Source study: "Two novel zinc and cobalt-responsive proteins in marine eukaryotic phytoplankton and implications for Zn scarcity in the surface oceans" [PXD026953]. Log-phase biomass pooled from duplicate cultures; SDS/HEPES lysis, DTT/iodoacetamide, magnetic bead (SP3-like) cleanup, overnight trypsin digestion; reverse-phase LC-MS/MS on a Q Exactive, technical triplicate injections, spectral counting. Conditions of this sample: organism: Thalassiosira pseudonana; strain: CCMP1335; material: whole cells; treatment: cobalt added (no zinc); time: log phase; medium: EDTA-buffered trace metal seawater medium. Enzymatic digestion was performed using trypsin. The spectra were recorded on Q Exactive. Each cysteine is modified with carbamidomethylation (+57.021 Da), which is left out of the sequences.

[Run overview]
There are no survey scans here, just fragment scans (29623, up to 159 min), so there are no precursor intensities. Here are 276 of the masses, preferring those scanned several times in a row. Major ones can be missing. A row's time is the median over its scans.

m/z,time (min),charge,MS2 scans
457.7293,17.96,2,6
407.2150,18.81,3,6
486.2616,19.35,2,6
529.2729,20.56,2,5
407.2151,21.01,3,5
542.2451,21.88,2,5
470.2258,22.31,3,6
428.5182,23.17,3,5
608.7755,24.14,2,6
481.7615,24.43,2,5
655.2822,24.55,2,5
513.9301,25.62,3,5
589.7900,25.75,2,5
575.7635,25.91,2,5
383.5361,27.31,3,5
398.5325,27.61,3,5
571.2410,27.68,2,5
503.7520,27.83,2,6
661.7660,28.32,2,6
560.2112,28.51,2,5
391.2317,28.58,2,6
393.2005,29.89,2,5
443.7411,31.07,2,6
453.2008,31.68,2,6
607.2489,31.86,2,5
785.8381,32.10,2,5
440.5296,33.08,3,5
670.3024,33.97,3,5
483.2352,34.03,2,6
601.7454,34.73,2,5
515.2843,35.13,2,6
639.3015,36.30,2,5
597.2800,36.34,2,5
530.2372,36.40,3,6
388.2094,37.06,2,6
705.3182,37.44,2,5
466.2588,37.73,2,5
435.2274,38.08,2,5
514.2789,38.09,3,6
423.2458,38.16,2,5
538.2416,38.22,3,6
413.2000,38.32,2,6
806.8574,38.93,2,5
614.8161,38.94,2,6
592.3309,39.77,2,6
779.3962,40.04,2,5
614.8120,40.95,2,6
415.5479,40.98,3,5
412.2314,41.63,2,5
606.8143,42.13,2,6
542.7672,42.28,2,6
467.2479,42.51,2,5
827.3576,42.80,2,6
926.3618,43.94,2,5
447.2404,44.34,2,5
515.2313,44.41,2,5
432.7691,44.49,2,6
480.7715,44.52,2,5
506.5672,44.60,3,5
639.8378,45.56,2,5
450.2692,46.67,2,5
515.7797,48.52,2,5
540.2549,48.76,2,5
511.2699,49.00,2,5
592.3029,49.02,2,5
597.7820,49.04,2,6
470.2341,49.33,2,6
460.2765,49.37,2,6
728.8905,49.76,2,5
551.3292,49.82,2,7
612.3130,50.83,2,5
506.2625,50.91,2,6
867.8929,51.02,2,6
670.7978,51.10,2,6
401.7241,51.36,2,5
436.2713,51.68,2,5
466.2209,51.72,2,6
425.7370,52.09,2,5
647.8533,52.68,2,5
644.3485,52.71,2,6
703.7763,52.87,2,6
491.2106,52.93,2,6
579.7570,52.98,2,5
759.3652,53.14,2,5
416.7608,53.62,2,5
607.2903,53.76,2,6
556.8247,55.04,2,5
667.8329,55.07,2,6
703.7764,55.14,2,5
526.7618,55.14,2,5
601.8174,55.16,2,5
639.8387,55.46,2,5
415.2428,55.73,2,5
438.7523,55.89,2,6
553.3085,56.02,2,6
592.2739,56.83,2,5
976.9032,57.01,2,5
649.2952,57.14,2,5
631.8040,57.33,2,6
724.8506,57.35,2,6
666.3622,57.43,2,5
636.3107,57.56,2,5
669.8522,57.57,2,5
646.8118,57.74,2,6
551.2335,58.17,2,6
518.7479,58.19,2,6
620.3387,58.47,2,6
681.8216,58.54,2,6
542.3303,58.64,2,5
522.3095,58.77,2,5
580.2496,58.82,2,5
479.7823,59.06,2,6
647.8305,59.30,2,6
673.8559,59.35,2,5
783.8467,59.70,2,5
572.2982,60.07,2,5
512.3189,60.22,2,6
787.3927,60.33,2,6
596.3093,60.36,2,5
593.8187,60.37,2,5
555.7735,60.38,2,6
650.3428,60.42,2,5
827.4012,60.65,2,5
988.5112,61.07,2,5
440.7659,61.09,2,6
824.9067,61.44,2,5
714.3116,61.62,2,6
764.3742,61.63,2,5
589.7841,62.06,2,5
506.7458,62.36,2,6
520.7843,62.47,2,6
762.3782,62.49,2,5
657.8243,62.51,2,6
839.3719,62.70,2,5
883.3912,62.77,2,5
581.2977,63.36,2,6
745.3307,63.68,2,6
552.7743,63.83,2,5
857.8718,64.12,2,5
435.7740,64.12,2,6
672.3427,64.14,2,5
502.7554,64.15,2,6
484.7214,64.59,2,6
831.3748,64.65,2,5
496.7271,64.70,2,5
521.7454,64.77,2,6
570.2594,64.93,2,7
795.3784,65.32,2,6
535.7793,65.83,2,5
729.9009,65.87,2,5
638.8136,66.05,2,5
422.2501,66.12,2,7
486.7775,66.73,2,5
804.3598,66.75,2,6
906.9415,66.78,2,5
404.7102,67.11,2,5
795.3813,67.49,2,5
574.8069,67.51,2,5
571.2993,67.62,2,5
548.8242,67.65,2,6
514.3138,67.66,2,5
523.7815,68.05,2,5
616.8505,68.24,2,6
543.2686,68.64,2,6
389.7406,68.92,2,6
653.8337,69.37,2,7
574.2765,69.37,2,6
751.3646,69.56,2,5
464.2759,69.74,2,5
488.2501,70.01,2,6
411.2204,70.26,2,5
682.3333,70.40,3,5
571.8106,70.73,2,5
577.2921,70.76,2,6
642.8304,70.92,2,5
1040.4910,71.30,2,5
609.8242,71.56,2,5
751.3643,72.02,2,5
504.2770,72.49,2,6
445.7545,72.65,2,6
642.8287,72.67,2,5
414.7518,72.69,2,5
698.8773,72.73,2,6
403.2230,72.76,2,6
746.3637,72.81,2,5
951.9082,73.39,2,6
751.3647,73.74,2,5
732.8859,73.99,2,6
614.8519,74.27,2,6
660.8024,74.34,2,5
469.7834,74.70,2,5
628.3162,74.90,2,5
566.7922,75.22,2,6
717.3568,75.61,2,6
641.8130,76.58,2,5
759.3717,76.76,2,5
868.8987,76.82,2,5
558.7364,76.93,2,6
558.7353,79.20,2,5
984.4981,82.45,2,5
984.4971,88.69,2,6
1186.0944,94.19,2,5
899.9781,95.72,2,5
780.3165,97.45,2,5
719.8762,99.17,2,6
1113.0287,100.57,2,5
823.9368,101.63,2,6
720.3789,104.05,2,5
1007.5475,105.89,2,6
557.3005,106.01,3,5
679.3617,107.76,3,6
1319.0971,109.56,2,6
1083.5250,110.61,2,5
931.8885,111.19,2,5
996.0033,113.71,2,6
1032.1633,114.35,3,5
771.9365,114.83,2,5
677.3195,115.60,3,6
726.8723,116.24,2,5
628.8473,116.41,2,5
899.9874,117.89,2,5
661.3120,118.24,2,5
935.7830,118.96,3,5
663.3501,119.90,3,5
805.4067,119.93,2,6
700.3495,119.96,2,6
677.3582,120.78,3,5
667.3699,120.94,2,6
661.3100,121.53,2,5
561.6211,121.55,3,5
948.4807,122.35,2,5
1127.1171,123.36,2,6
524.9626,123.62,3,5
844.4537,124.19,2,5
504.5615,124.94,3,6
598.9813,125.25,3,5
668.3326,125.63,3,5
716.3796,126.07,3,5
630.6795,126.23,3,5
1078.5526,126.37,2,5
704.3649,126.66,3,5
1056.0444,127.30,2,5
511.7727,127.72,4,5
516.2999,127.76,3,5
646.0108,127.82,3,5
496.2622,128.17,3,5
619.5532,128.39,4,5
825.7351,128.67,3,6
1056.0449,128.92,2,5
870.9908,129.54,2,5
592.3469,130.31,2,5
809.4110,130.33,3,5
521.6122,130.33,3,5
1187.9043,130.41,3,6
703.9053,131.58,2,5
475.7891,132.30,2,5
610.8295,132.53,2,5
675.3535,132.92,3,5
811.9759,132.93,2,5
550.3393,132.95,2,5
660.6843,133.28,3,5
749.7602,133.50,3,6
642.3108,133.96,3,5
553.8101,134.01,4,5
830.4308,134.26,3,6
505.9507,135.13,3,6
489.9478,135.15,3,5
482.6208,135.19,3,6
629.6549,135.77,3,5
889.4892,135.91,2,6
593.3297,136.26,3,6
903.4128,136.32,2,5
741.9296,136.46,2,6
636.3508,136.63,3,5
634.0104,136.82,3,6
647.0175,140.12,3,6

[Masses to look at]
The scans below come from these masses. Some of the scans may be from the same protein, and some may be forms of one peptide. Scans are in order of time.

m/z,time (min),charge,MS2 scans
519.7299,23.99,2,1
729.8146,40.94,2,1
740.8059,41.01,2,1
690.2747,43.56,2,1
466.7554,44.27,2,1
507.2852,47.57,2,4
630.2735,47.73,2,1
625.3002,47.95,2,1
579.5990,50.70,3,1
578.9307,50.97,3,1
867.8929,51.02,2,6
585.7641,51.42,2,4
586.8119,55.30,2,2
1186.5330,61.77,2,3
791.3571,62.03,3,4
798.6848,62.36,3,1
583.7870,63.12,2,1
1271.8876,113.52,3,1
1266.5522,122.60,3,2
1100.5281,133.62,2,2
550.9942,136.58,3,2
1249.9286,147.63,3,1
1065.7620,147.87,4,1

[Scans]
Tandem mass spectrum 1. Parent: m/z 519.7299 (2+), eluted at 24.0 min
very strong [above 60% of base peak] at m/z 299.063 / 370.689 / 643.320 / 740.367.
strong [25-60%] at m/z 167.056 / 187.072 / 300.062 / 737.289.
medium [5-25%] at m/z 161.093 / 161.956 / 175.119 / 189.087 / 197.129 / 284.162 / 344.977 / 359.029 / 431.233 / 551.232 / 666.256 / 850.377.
Match: TSLADCSER
Certainty: 99%
Other candidates: none found
Annotated peaks: 175.119 = y1 | 551.232 = y4 | 666.256 = y5 | 737.289 = y6 | 850.377 = y7 | 189.087 = b2 | 284.162 = b3-H2O | 161.093 = a2

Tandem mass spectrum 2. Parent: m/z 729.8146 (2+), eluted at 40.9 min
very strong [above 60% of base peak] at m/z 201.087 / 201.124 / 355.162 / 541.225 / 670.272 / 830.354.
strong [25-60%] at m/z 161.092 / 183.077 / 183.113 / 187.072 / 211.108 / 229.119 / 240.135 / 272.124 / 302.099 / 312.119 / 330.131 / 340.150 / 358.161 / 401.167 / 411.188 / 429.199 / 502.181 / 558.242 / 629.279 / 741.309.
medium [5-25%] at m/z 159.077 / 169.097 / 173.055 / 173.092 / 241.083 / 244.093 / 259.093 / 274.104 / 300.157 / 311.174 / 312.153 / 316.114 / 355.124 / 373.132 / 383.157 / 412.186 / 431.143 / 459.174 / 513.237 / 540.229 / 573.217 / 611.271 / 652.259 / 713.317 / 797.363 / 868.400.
Match: EVEAEAPAADGEEAA
Certainty: 99%
Other candidates: none found
Annotated peaks: 161.092 = y2 | 830.354 = y9 | 229.119 = b2 | 358.161 = b3 | 429.199 = b4 | 558.242 = b5 | 629.279 = b6 | 797.363 = b8 | 868.400 = b9 | 272.124 = y3-H2O | 401.167 = y4-H2O | 573.217 = y6-H2O | 211.108 = b2-H2O | 340.150 = b3-H2O | 411.188 = b4-H2O | 540.229 = b5-H2O | 611.271 = b6-H2O | 201.124 = a2 | 159.077 = int AD-CO | 169.097 = int AP | 173.055 = int DG | 173.092 = int EA-CO | 183.077 = int EA-H2O | 187.072 = int AD | 201.087 = int EA | 240.135 = int APA | 241.083 = int EE-H2O | 244.093 = int ADG | 259.093 = int EE | 300.157 = int VEA | 302.099 = int DGE | 311.174 = int APAA | 312.119 = int EAE-H2O | 316.114 = int GEE | 330.131 = int EAE | 355.162 = int PAAD | 412.186 = int PAADG | 431.143 = int DGEE | 541.225 = int PAADGE

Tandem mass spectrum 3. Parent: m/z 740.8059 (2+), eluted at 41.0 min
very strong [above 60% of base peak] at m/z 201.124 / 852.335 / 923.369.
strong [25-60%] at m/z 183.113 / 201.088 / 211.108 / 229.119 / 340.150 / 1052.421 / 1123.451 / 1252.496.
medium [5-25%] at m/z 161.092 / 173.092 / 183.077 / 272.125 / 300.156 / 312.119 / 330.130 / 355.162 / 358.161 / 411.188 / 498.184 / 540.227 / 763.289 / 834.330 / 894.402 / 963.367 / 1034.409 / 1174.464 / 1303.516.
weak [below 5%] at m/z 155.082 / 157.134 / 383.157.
Against scan 2, the neutral mass is about 21.98 Da heavier. Shared peaks include scan 2's b2, b3 and y2. Moved by the same mass: that scan's y9 to 852.335.
Match: EVEAEAPAADGEEAA, carrying a sodium ion in place of a proton (+21.982 Da) at an undetermined site
Certainty: 90%
Other candidates: none found
Annotated peaks: 161.092 = y2 | 312.119 = y3 | 498.184 = y5 | 852.335 = y9 | 923.369 = y10 | 1052.421 = y11 | 1123.451 = y12 | 1252.496 = y13 | 229.119 = b2 | 358.161 = b3 | 834.330 = y9-H2O | 1034.409 = y11-H2O | 211.108 = b2-H2O | 340.150 = b3-H2O | 411.188 = b4-H2O | 540.227 = b5-H2O | 201.124 = a2 | 173.092 = int EA-CO | 183.077 = int EA-H2O | 201.088 = int EA | 272.125 = int AEA | 300.156 = int VEA | 330.130 = int EAE | 355.162 = int PAAD

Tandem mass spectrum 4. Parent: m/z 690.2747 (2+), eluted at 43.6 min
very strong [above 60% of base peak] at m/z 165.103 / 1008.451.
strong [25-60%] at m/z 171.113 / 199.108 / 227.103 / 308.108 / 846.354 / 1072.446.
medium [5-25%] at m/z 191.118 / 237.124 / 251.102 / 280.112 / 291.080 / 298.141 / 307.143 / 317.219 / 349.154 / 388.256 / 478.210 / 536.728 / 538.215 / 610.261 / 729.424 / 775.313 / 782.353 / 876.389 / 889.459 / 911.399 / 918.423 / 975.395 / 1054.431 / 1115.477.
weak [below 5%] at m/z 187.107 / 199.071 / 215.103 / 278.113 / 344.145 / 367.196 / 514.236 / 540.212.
Match: FCPEATCM[+15.9949]GYK
Certainty: 99%
Other candidates: none found
Annotated peaks: 367.196 = y3 | 514.236 = y4 | 775.313 = y6 | 846.354 = y7 | 975.395 = y8 | 1072.446 = y9 | 536.728 = y9²⁺ | 308.108 = b2 | 782.353 = y7-CH4SO | 911.399 = y8-CH4SO | 1008.451 = y9-CH4SO | 1054.431 = y9-H2O | 280.112 = a2 | 298.141 = int PEA

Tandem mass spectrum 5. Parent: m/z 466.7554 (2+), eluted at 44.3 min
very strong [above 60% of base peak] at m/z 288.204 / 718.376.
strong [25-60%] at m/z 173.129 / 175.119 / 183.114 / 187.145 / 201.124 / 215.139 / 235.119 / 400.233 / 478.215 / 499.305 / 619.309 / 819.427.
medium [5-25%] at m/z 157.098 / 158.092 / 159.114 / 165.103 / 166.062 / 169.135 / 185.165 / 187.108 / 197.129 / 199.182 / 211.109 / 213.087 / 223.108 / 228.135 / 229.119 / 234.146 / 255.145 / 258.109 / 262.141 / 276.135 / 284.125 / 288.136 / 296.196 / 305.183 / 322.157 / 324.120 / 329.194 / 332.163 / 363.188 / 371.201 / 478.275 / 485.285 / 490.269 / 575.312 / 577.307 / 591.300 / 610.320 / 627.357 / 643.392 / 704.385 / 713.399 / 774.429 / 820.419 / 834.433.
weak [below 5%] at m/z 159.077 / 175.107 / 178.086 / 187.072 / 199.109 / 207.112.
Match: ITVESDIR
Certainty: 99%
Other candidates: none found
Annotated peaks: 175.119 = y1 | 288.204 = y2 | 490.269 = y4 | 619.309 = y5 | 718.376 = y6 | 819.427 = y7 | 215.139 = b2 | 158.092 = y1-NH3 | 197.129 = b2-H2O | 296.196 = b3-H2O | 187.145 = a2

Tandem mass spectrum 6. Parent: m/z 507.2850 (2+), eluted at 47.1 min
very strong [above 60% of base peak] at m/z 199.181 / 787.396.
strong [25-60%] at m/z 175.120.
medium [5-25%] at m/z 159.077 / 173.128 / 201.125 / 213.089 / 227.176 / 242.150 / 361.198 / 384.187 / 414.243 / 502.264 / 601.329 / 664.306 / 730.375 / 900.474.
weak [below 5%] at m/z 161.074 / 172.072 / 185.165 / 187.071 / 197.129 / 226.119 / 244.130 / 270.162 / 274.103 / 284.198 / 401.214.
Match: ILGEVTPER
Certainty: 99%
Other candidates: none found
Annotated peaks: 175.120 = y1 | 401.214 = y3 | 502.264 = y4 | 601.329 = y5 | 730.375 = y6 | 787.396 = y7 | 900.474 = y8 | 227.176 = b2 | 284.198 = b3 | 384.187 = y3-NH3 | 199.181 = a2 | 159.077 = int GE-CO | 173.128 = int VT-CO | 187.071 = int GE | 201.125 = int VT

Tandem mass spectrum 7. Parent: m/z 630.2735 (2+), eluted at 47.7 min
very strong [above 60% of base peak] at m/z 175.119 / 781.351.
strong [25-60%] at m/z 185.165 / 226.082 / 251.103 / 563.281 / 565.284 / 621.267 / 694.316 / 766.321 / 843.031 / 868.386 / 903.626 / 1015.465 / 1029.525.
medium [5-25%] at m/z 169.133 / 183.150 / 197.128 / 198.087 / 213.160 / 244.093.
Match: QDFSSMTSAER isolated at M+1
Certainty: 99%
Other candidates: none found
Annotated peaks: 175.119 = y1 | 563.281 = y5 | 694.316 = y6 | 781.351 = y7 | 868.386 = y8 | 1015.465 = y9 | 244.093 = b2 | 226.082 = b2-H2O | 621.267 = precursor-NH3²⁺

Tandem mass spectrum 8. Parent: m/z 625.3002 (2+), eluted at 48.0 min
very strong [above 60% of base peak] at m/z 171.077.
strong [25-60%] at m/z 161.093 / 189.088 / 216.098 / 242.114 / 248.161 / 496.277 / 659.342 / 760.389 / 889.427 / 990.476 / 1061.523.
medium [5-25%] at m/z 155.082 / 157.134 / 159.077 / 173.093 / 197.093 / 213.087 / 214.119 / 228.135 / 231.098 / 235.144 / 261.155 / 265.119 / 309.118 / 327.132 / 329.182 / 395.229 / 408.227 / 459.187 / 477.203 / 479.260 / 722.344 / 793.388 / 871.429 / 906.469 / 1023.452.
Match: STATETYTFTK
Certainty: 99%
Other candidates: none found
Annotated peaks: 248.161 = y2 | 395.229 = y3 | 496.277 = y4 | 659.342 = y5 | 760.389 = y6 | 889.427 = y7 | 990.476 = y8 | 1061.523 = y9 | 189.088 = b2 | 871.429 = y7-H2O | 171.077 = b2-H2O | 242.114 = b3-H2O | 161.093 = a2 | 155.082 = int TA-H2O | 173.093 = int TA | 213.087 = int TE-H2O | 231.098 = int TE | 265.119 = int TY

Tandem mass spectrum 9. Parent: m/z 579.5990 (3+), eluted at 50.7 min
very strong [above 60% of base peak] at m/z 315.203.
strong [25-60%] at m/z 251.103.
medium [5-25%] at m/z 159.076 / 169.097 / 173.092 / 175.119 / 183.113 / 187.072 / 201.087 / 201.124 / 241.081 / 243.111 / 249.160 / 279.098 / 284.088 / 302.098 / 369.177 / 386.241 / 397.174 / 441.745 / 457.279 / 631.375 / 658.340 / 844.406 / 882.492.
Match: EGDINQYAEEEAAPAK isolated at M+2
Certainty: 80%
Other candidates: EGDIN[+0.9840]QYAEEEAAPAK isolated at M+1 [5%]
Annotated peaks (best match): 315.203 = y3 | 386.241 = y4 | 457.279 = y5 | 844.406 = y8 | 187.072 = b2 | 302.098 = b3 | 201.124 = y2-NH3 | 284.088 = b3-H2O | 397.174 = b4-H2O | 159.076 = a2 | 169.097 = int AP | 173.092 = int AE-CO | 201.087 = int AE | 243.111 = int NQ | 369.177 = int EAAP

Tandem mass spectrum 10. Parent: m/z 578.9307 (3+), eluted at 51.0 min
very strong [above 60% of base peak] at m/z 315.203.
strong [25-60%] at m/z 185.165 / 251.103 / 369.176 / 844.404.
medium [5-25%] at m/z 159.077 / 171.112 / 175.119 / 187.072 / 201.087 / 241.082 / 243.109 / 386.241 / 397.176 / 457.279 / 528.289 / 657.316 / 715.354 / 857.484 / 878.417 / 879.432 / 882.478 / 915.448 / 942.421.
Match: EGDINQYAEEEAAPAK
Certainty: 90%
Other candidates: none found
Annotated peaks: 315.203 = y3 | 386.241 = y4 | 457.279 = y5 | 715.354 = y7 | 844.404 = y8 | 915.448 = y9 | 187.072 = b2 | 397.176 = b4-H2O | 159.077 = a2 | 201.087 = int AE | 243.109 = int NQ | 369.176 = int EAAP

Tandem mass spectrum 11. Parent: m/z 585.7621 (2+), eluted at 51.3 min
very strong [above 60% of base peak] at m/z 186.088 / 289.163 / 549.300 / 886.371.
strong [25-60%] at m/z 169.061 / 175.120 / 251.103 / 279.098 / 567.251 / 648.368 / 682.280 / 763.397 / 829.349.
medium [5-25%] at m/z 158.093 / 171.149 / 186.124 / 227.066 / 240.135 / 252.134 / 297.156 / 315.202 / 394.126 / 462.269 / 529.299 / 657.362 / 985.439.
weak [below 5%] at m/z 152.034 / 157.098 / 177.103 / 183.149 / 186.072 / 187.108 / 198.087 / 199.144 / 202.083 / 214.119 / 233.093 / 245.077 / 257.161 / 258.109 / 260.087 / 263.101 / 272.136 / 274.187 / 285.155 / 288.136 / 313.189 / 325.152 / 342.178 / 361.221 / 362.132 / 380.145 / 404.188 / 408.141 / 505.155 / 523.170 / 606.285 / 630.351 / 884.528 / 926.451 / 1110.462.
Match: ANVGFDYDNR
Certainty: 99%
Other candidates: none found
Annotated peaks: 175.120 = y1 | 289.163 = y2 | 404.188 = y3 | 567.251 = y4 | 682.280 = y5 | 829.349 = y6 | 886.371 = y7 | 985.439 = y8 | 186.088 = b2 | 285.155 = b3 | 342.178 = b4 | 272.136 = y2-NH3 | 169.061 = b2-NH3 | 325.152 = b4-NH3 | 158.093 = a2 | 257.161 = a3 | 157.098 = int VG | 186.124 = int NV-CO | 214.119 = int NV | 251.103 = int DY-CO | 263.101 = int FD | 279.098 = int DY | 394.126 = int DYD

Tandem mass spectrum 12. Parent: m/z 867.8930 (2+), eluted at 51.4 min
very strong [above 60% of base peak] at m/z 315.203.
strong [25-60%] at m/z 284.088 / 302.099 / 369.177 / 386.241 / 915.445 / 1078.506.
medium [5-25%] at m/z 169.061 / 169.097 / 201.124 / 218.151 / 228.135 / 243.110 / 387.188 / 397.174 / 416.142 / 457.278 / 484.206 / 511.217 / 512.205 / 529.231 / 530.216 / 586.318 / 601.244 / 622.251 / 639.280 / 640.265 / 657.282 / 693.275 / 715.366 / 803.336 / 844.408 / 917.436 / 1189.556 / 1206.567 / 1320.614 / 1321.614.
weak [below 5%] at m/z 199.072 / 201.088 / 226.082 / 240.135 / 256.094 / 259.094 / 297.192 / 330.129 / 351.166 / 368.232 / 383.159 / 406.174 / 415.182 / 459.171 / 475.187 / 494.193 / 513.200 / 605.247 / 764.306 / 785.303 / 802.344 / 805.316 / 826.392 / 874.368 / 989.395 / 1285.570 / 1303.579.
Same neutral mass as scan 10, at another charge and at about the same time. Shared peaks include that scan's y3, y4, y5, y7, y8 and y9.
Match: EGDINQYAEEEAAPAK
Certainty: 99%
Other candidates: none found
Annotated peaks: 218.151 = y2 | 315.203 = y3 | 386.241 = y4 | 457.278 = y5 | 586.318 = y6 | 715.366 = y7 | 844.408 = y8 | 915.445 = y9 | 1078.506 = y10 | 1206.567 = y11 | 1320.614 = y12 | 302.099 = b3 | 415.182 = b4 | 529.231 = b5 | 657.282 = b6 | 201.124 = y2-NH3 | 297.192 = y3-H2O | 368.232 = y4-H2O | 826.392 = y8-H2O | 1303.579 = y12-NH3 | 169.061 = b2-H2O | 284.088 = b3-H2O | 397.174 = b4-H2O | 511.217 = b5-H2O | 512.205 = b5-NH3 | 639.280 = b6-H2O | 640.265 = b6-NH3 | 802.344 = b7-H2O | 874.368 = b8-NH3 | 387.188 = a4 | 169.097 = int AP | 201.088 = int AE | 228.135 = int IN | 240.135 = int AAP | 243.110 = int NQ | 259.094 = int EE | 330.129 = int AEE | 369.177 = int EAAP | 406.174 = int NQY | 459.171 = int AEEE | 1321.614 = y12 M+1

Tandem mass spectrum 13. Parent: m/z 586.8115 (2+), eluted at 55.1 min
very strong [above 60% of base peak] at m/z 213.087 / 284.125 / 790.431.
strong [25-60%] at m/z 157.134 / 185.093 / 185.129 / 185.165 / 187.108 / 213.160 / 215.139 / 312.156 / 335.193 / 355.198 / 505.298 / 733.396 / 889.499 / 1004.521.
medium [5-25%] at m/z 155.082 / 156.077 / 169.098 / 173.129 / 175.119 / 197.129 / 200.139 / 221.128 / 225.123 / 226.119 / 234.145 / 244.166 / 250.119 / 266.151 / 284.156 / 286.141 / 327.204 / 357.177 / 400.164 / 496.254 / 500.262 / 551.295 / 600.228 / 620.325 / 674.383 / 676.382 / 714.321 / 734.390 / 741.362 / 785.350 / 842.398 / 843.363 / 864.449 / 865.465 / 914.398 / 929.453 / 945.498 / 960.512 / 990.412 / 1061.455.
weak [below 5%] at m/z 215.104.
Match: APDVGIDAVTSK
Certainty: 99%
Other candidates: none found
Annotated peaks: 234.145 = y2 | 335.193 = y3 | 505.298 = y5 | 620.325 = y6 | 790.431 = y8 | 889.499 = y9 | 1004.521 = y10 | 551.295 = y11²⁺ | 169.098 = b2 | 284.125 = b3 | 286.141 = int GID | 312.156 = int PDV | 357.177 = int GIDA

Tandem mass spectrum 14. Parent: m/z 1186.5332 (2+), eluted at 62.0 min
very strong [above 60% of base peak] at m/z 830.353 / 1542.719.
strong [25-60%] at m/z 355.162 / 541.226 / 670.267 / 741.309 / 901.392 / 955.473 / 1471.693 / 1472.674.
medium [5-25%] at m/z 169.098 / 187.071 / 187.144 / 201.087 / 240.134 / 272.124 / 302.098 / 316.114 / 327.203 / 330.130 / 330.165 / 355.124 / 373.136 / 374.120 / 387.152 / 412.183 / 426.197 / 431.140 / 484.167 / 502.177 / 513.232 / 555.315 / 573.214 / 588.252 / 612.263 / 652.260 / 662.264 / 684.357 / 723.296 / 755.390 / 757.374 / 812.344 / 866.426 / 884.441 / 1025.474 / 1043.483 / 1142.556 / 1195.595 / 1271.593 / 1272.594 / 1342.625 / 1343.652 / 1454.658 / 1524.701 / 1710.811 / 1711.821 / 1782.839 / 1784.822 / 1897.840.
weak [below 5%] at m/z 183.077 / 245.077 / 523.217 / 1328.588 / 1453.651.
Compared with scan 2, this peptide measures about 913.44 Da heavier. Recurring here: that scan's y9. Shifted by that mass: scan 2's b2 to 1142.556 (b10 here), b3 to 1271.593 (b11 here), b5 to 1471.693 (b13 here), b6 to 1542.719 (b14 here), b8 to 1710.811 (b16 here).
Match: TLDEEPTKEVEAEAPAADGEEAA
Certainty: 90%
Other candidates: none found
Annotated peaks: 662.264 = y7 | 830.353 = y9 | 901.392 = y10 | 1784.822 = y18 | 330.165 = b3 | 588.252 = b5 | 1043.483 = b9 | 1142.556 = b10 | 1271.593 = b11 | 1471.693 = b13 | 1542.719 = b14 | 1710.811 = b16 | 272.124 = y3-H2O | 573.214 = y6-H2O | 812.344 = y9-H2O | 1025.474 = b9-H2O | 1454.658 = b13-NH3 | 1524.701 = b14-H2O | 187.144 = a2 | 169.098 = int AP | 183.077 = int EA-H2O | 187.071 = int AD | 201.087 = int EA | 240.134 = int APA | 245.077 = int DE | 302.098 = int DGE | 316.114 = int GEE | 327.203 = int PTK | 330.130 = int EAE | 355.162 = int PAAD | 373.136 = int ADGE | 374.120 = int DEE | 387.152 = int GEEA | 412.183 = int PAADG | 431.140 = int DGEE | 541.226 = int PAADGE | 555.315 = int PTKEV | 684.357 = int PTKEVE | 1272.594 = b11 M+1 | 1711.821 = b16 M+1

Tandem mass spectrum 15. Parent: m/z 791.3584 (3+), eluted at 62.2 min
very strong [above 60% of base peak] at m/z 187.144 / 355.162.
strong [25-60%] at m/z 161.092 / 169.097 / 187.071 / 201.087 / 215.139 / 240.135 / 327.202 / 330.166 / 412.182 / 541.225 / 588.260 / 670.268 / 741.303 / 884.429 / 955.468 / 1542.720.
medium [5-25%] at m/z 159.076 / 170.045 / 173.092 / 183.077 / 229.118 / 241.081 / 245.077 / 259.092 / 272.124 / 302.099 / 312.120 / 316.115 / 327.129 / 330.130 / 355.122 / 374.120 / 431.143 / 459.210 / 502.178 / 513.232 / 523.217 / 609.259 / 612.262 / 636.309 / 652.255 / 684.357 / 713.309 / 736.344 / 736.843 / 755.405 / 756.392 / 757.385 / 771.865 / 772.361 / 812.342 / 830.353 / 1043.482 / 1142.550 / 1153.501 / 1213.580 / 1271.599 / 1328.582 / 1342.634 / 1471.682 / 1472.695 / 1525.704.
Same neutral mass as scan 14, at another charge and at about the same time. The peaks in common include scan 14's b3, b9, b10, b11, b13, b14 and y9.
Match: TLDEEPTKEVEAEAPAADGEEAA
Certainty: 99%
Other candidates: none found
Annotated peaks: 161.092 = y2 | 830.353 = y9 | 215.139 = b2 | 330.166 = b3 | 459.210 = b4 | 1043.482 = b9 | 1142.550 = b10 | 1271.599 = b11 | 636.309 = b11²⁺ | 1342.634 = b12 | 1471.682 = b13 | 736.344 = b13²⁺ | 1542.720 = b14 | 771.865 = b14²⁺ | 272.124 = y3-H2O | 812.342 = y9-H2O | 1525.704 = b14-NH3 | 187.144 = a2 | 240.135 = int APA | 302.099 = int DGE | 312.120 = int EAE-H2O | 316.115 = int GEE | 327.202 = int PTK | 330.130 = int EAE | 355.162 = int PAAD | 374.120 = int DEE | 412.182 = int PAADG | 431.143 = int DGEE | 541.225 = int PAADGE | 684.357 = int PTKEVE | 1472.695 = b13 M+1

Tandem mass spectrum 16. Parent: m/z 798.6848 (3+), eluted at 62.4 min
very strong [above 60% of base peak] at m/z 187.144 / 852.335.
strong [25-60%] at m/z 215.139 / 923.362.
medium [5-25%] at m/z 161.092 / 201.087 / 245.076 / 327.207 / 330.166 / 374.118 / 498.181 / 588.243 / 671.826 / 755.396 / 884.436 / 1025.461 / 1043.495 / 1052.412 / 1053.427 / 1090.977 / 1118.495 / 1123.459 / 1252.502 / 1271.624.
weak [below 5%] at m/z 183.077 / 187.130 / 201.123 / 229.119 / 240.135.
Compared with scan 15, this peptide measures about 21.98 Da heavier. Recurring here: scan 15's b2, b3, b9, b11 and y2. Moved by the same mass: scan 15's y9 to 852.335.
Match: TLDEEPTKEVEAEAPAADGEEAA + a sodium ion in place of a proton (+21.982 Da) (site open)
Certainty: 90%
Other candidates: none found
Annotated peaks: 161.092 = y2 | 498.181 = y5 | 852.335 = y9 | 923.362 = y10 | 1052.412 = y11 | 1123.459 = y12 | 1252.502 = y13 | 215.139 = b2 | 330.166 = b3 | 588.243 = b5 | 1043.495 = b9 | 1271.624 = b11 | 671.826 = b12²⁺ | 1025.461 = b9-H2O | 187.144 = a2 | 183.077 = int EA-H2O | 201.087 = int EA | 201.123 = int LD-CO | 229.119 = int LD | 240.135 = int APA | 245.076 = int DE | 374.118 = int DEE

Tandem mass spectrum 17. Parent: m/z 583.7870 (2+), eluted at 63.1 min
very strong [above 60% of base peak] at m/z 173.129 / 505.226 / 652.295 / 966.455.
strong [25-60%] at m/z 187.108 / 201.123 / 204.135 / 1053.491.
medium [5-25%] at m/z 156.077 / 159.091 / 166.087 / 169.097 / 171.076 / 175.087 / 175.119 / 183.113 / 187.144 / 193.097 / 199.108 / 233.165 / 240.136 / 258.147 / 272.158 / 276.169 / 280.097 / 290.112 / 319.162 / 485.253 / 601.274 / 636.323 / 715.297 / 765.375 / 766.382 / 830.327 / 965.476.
Match: LSGSGLFGEDGK
Certainty: 99%
Other candidates: none found
Annotated peaks: 204.135 = y2 | 319.162 = y3 | 505.226 = y5 | 652.295 = y6 | 765.375 = y7 | 966.455 = y10 | 1053.491 = y11 | 201.123 = b2 | 258.147 = b3 | 187.108 = y2-NH3 | 183.113 = b2-H2O | 240.136 = b3-H2O | 173.129 = a2

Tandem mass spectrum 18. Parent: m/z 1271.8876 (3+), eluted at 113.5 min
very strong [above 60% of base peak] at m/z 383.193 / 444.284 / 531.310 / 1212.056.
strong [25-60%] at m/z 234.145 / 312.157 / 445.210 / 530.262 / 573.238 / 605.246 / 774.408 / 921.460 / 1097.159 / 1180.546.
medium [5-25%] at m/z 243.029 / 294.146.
Match: [+42.0106]-ATPAFECPTDVCPPM[+15.9949]FDQYAGQTSYFGGESPLSK
Certainty: 90%
Other candidates: none found
Annotated peaks: 234.145 = y2 | 444.284 = y4 | 531.310 = y5 | 774.408 = y8 | 921.460 = y9 | 1212.056 = y22²⁺ | 312.157 = b3 | 383.193 = b4 | 530.262 = b5 | 294.146 = b3-H2O | 445.210 = int PAFE | 573.238 = int PTDVC

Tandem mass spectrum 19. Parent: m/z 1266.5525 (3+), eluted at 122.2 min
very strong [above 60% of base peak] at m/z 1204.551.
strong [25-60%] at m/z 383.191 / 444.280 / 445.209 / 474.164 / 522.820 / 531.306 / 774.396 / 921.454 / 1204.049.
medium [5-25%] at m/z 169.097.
Against scan 18, this peptide measures about 16.01 Da lighter. The peaks in common include scan 18's b4, y4, y5, y8 and y9. Moved by the same mass, divided by the ion's charge: that scan's y22²⁺ to 1204.049.
Match: [+42.0106]-ATPAFECPTDVCPPMFDQYAGQTSYFGGESPLSK
Certainty: 60%
Other candidates: none found
Annotated peaks: 444.280 = y4 | 531.306 = y5 | 774.396 = y8 | 921.454 = y9 | 1204.049 = y22²⁺ | 383.191 = b4 | 169.097 = int PA | 445.209 = int PAFE | 474.164 = int CPTD | 1204.551 = y22²⁺ M+1

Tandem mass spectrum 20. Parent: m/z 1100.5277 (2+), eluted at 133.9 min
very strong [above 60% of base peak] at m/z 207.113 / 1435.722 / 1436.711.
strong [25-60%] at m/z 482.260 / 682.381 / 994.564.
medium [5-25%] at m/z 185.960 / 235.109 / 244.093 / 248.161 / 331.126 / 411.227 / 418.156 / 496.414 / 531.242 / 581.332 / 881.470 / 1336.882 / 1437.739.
Match: AYSSDQIYDYLAQTVAYTK
Certainty: 99%
Other candidates: none found
Annotated peaks: 248.161 = y2 | 411.227 = y3 | 482.260 = y4 | 581.332 = y5 | 682.381 = y6 | 881.470 = y8 | 994.564 = y9 | 1435.722 = y12 | 235.109 = b2 | 207.113 = a2 | 244.093 = int DQ | 331.126 = int SDQ | 418.156 = int SSDQ

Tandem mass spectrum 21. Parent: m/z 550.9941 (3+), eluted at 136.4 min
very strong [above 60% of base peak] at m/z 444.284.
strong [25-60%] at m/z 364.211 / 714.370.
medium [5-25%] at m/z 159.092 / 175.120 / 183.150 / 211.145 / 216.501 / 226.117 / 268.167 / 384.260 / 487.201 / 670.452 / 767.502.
Match: VKDEEILGPLIPSIK
Certainty: 90%
Other candidates: none found
Annotated peaks: 444.284 = y4 | 670.452 = y6 | 767.502 = y7 | 384.260 = y7²⁺ | 714.370 = b6 | 211.145 = b2-NH3 | 268.167 = int LGP

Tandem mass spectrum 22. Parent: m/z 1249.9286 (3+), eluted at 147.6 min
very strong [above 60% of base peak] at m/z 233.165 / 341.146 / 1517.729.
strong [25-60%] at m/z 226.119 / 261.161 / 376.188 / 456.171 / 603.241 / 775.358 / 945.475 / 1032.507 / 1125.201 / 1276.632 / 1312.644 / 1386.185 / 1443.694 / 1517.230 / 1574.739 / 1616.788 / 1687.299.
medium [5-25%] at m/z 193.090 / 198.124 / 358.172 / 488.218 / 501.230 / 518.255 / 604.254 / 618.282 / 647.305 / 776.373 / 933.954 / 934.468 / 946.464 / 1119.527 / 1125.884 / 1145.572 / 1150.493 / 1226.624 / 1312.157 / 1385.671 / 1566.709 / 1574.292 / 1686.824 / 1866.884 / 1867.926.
Match: FIDPQDFDFATLDENIHLVEQDLSGLGAEQQDK
Certainty: 90%
Other candidates: none found
Annotated peaks: 518.255 = y4 | 647.305 = y5 | 775.358 = y7 | 945.475 = y9 | 1032.507 = y10 | 1145.572 = y11 | 1517.729 = y14 | 1616.788 = y15 | 1866.884 = y17 | 933.954 = y17²⁺ | 1276.632 = y23²⁺ | 1312.157 = y24²⁺ | 1385.671 = y25²⁺ | 1686.824 = y30²⁺ | 261.161 = b2 | 376.188 = b3 | 501.230 = y4-NH3 | 358.172 = b3-H2O | 233.165 = a2 | 198.124 = int PQ-CO | 226.119 = int PQ | 341.146 = int DPQ | 456.171 = int DPQD | 488.218 = int PQDF | 603.241 = int PQDFD

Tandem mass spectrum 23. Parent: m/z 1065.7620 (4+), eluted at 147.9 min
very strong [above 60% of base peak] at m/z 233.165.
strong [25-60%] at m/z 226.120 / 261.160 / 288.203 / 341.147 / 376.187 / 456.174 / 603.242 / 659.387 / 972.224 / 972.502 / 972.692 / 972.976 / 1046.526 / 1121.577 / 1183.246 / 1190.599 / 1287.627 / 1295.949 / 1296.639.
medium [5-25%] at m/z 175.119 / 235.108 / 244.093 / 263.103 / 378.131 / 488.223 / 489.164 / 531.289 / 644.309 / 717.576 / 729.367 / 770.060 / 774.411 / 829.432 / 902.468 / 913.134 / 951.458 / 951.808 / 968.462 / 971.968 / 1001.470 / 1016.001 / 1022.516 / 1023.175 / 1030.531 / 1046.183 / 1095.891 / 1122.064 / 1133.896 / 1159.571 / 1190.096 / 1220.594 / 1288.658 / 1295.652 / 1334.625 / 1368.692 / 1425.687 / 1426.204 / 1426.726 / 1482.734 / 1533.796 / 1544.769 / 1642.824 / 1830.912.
Compared with scan 22, this peptide measures about 512.25 Da heavier. Shared peaks include scan 22's b2 and b3. Moved by the same mass, divided by the ion's charge: that scan's y4 to 1030.531 (y8 here), y5 to 1159.571 (y9 here), y7 to 1287.627 (y11 here), y10 to 1544.769 (y14 here), y17²⁺ to 1190.096 (y21²⁺ here).
Match: FIDPQDFDFATLDENIHLVEQDLSGLGAEQQDKNELR
Certainty: 99%
Other candidates: none found
Annotated peaks: 175.119 = y1 | 288.203 = y2 | 531.289 = y4 | 659.387 = y5 | 774.411 = y6 | 902.468 = y7 | 1030.531 = y8 | 1159.571 = y9 | 1287.627 = y11 | 644.309 = y11²⁺ | 729.367 = y13²⁺ | 1544.769 = y14 | 829.432 = y15²⁺ | 1121.577 = y20²⁺ | 1190.096 = y21²⁺ | 1425.687 = y25²⁺ | 1220.594 = y32³⁺ | 971.968 = y34⁴⁺ | 261.160 = b2 | 376.187 = b3 | 233.165 = a2 | 341.147 = int DPQ | 378.131 = int DFD | 456.174 = int DPQD | 603.242 = int PQDFD | 972.224 = y34⁴⁺ M+1 | 1190.599 = y21²⁺ M+1

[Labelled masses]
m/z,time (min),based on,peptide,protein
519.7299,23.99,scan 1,TSLADCSER,COP2
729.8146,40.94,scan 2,EVEAEAPAADGEEAA,Urea transporter (B8C8U3)
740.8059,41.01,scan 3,"EVEAEAPAADGEEAA, carrying a sodium ion in place of a proton (+21.982 Da) at an undetermined site",Urea transporter (B8C8U3)
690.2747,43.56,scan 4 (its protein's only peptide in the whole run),FCPEATCM[+15.9949]GYK,Uncharacterized protein (B8BRJ3) (rests on one peptide)
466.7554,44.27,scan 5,ITVESDIR,ABC transporter (B8BYH1)
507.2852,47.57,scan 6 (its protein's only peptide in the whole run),ILGEVTPER,GMP synthase [glutamine-hydrolyzing] (B8C1B3) (rests on one peptide)
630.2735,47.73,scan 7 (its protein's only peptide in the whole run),QDFSSMTSAER isolated at M+1,Uncharacterized protein (B8BRJ3) (rests on one peptide)
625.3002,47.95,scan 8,STATETYTFTK,"glutamate-1-semialdehyde 2,1-aminomutase (B5YMQ0)"
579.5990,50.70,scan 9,EGDINQYAEEEAAPAK isolated at M+2 (uncertain),Urea transporter (B8C8U3)
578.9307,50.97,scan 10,EGDINQYAEEEAAPAK,Urea transporter (B8C8U3)
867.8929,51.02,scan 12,EGDINQYAEEEAAPAK,Urea transporter (B8C8U3)
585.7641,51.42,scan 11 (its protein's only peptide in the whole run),ANVGFDYDNR,Uncharacterized protein (B8C7T0) (rests on one peptide)
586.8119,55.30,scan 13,APDVGIDAVTSK,COP2
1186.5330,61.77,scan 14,TLDEEPTKEVEAEAPAADGEEAA,Urea transporter (B8C8U3)
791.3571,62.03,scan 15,TLDEEPTKEVEAEAPAADGEEAA,Urea transporter (B8C8U3)
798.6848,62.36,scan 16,"TLDEEPTKEVEAEAPAADGEEAA plus a sodium ion in place of a proton (+21.982 Da), site not determined",Urea transporter (B8C8U3)
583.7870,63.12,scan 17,LSGSGLFGEDGK,Mitochondrial carrier protein (B5YM46)
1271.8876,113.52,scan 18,[+42.0106]-ATPAFECPTDVCPPM[+15.9949]FDQYAGQTSYFGGESPLSK,Urea transporter (B8C8U3)
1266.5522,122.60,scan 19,[+42.0106]-ATPAFECPTDVCPPMFDQYAGQTSYFGGESPLSK (uncertain),"Urea transporter (B8C8U3), if the peptide is right"
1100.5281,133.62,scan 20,AYSSDQIYDYLAQTVAYTK,Urea transporter (B8C8U3)
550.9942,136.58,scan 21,VKDEEILGPLIPSIK,COP2
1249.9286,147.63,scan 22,FIDPQDFDFATLDENIHLVEQDLSGLGAEQQDK,Urea transporter (B8C8U3)
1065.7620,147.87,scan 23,FIDPQDFDFATLDENIHLVEQDLSGLGAEQQDKNELR,Urea transporter (B8C8U3)

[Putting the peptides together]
- Scans 1, 13 and 21: 3 peptides of Coatomer subunit beta (COP2, B8C072, Thalassiosira pseudonana). These scans cover residues 73-87, 515-526 and 552-560 of its 846 residues.
- Scans 2, 3, 9, 10, 12, 14, 15, 16, 18, 20, 22 and 23: 7 peptides of Urea transporter (THAPSDRAFT_24250, B8C8U3, Thalassiosira pseudonana). These scans cover residues 2-35, 242-260, 561-597 and 678-716 of its 716 residues. Scan 19 may belong here too.
- Scans 4 and 7: 2 peptides of Uncharacterized protein (THAPSDRAFT_20931, B8BRJ3, Thalassiosira pseudonana). These scans cover residues 180-201 of its 631 residues.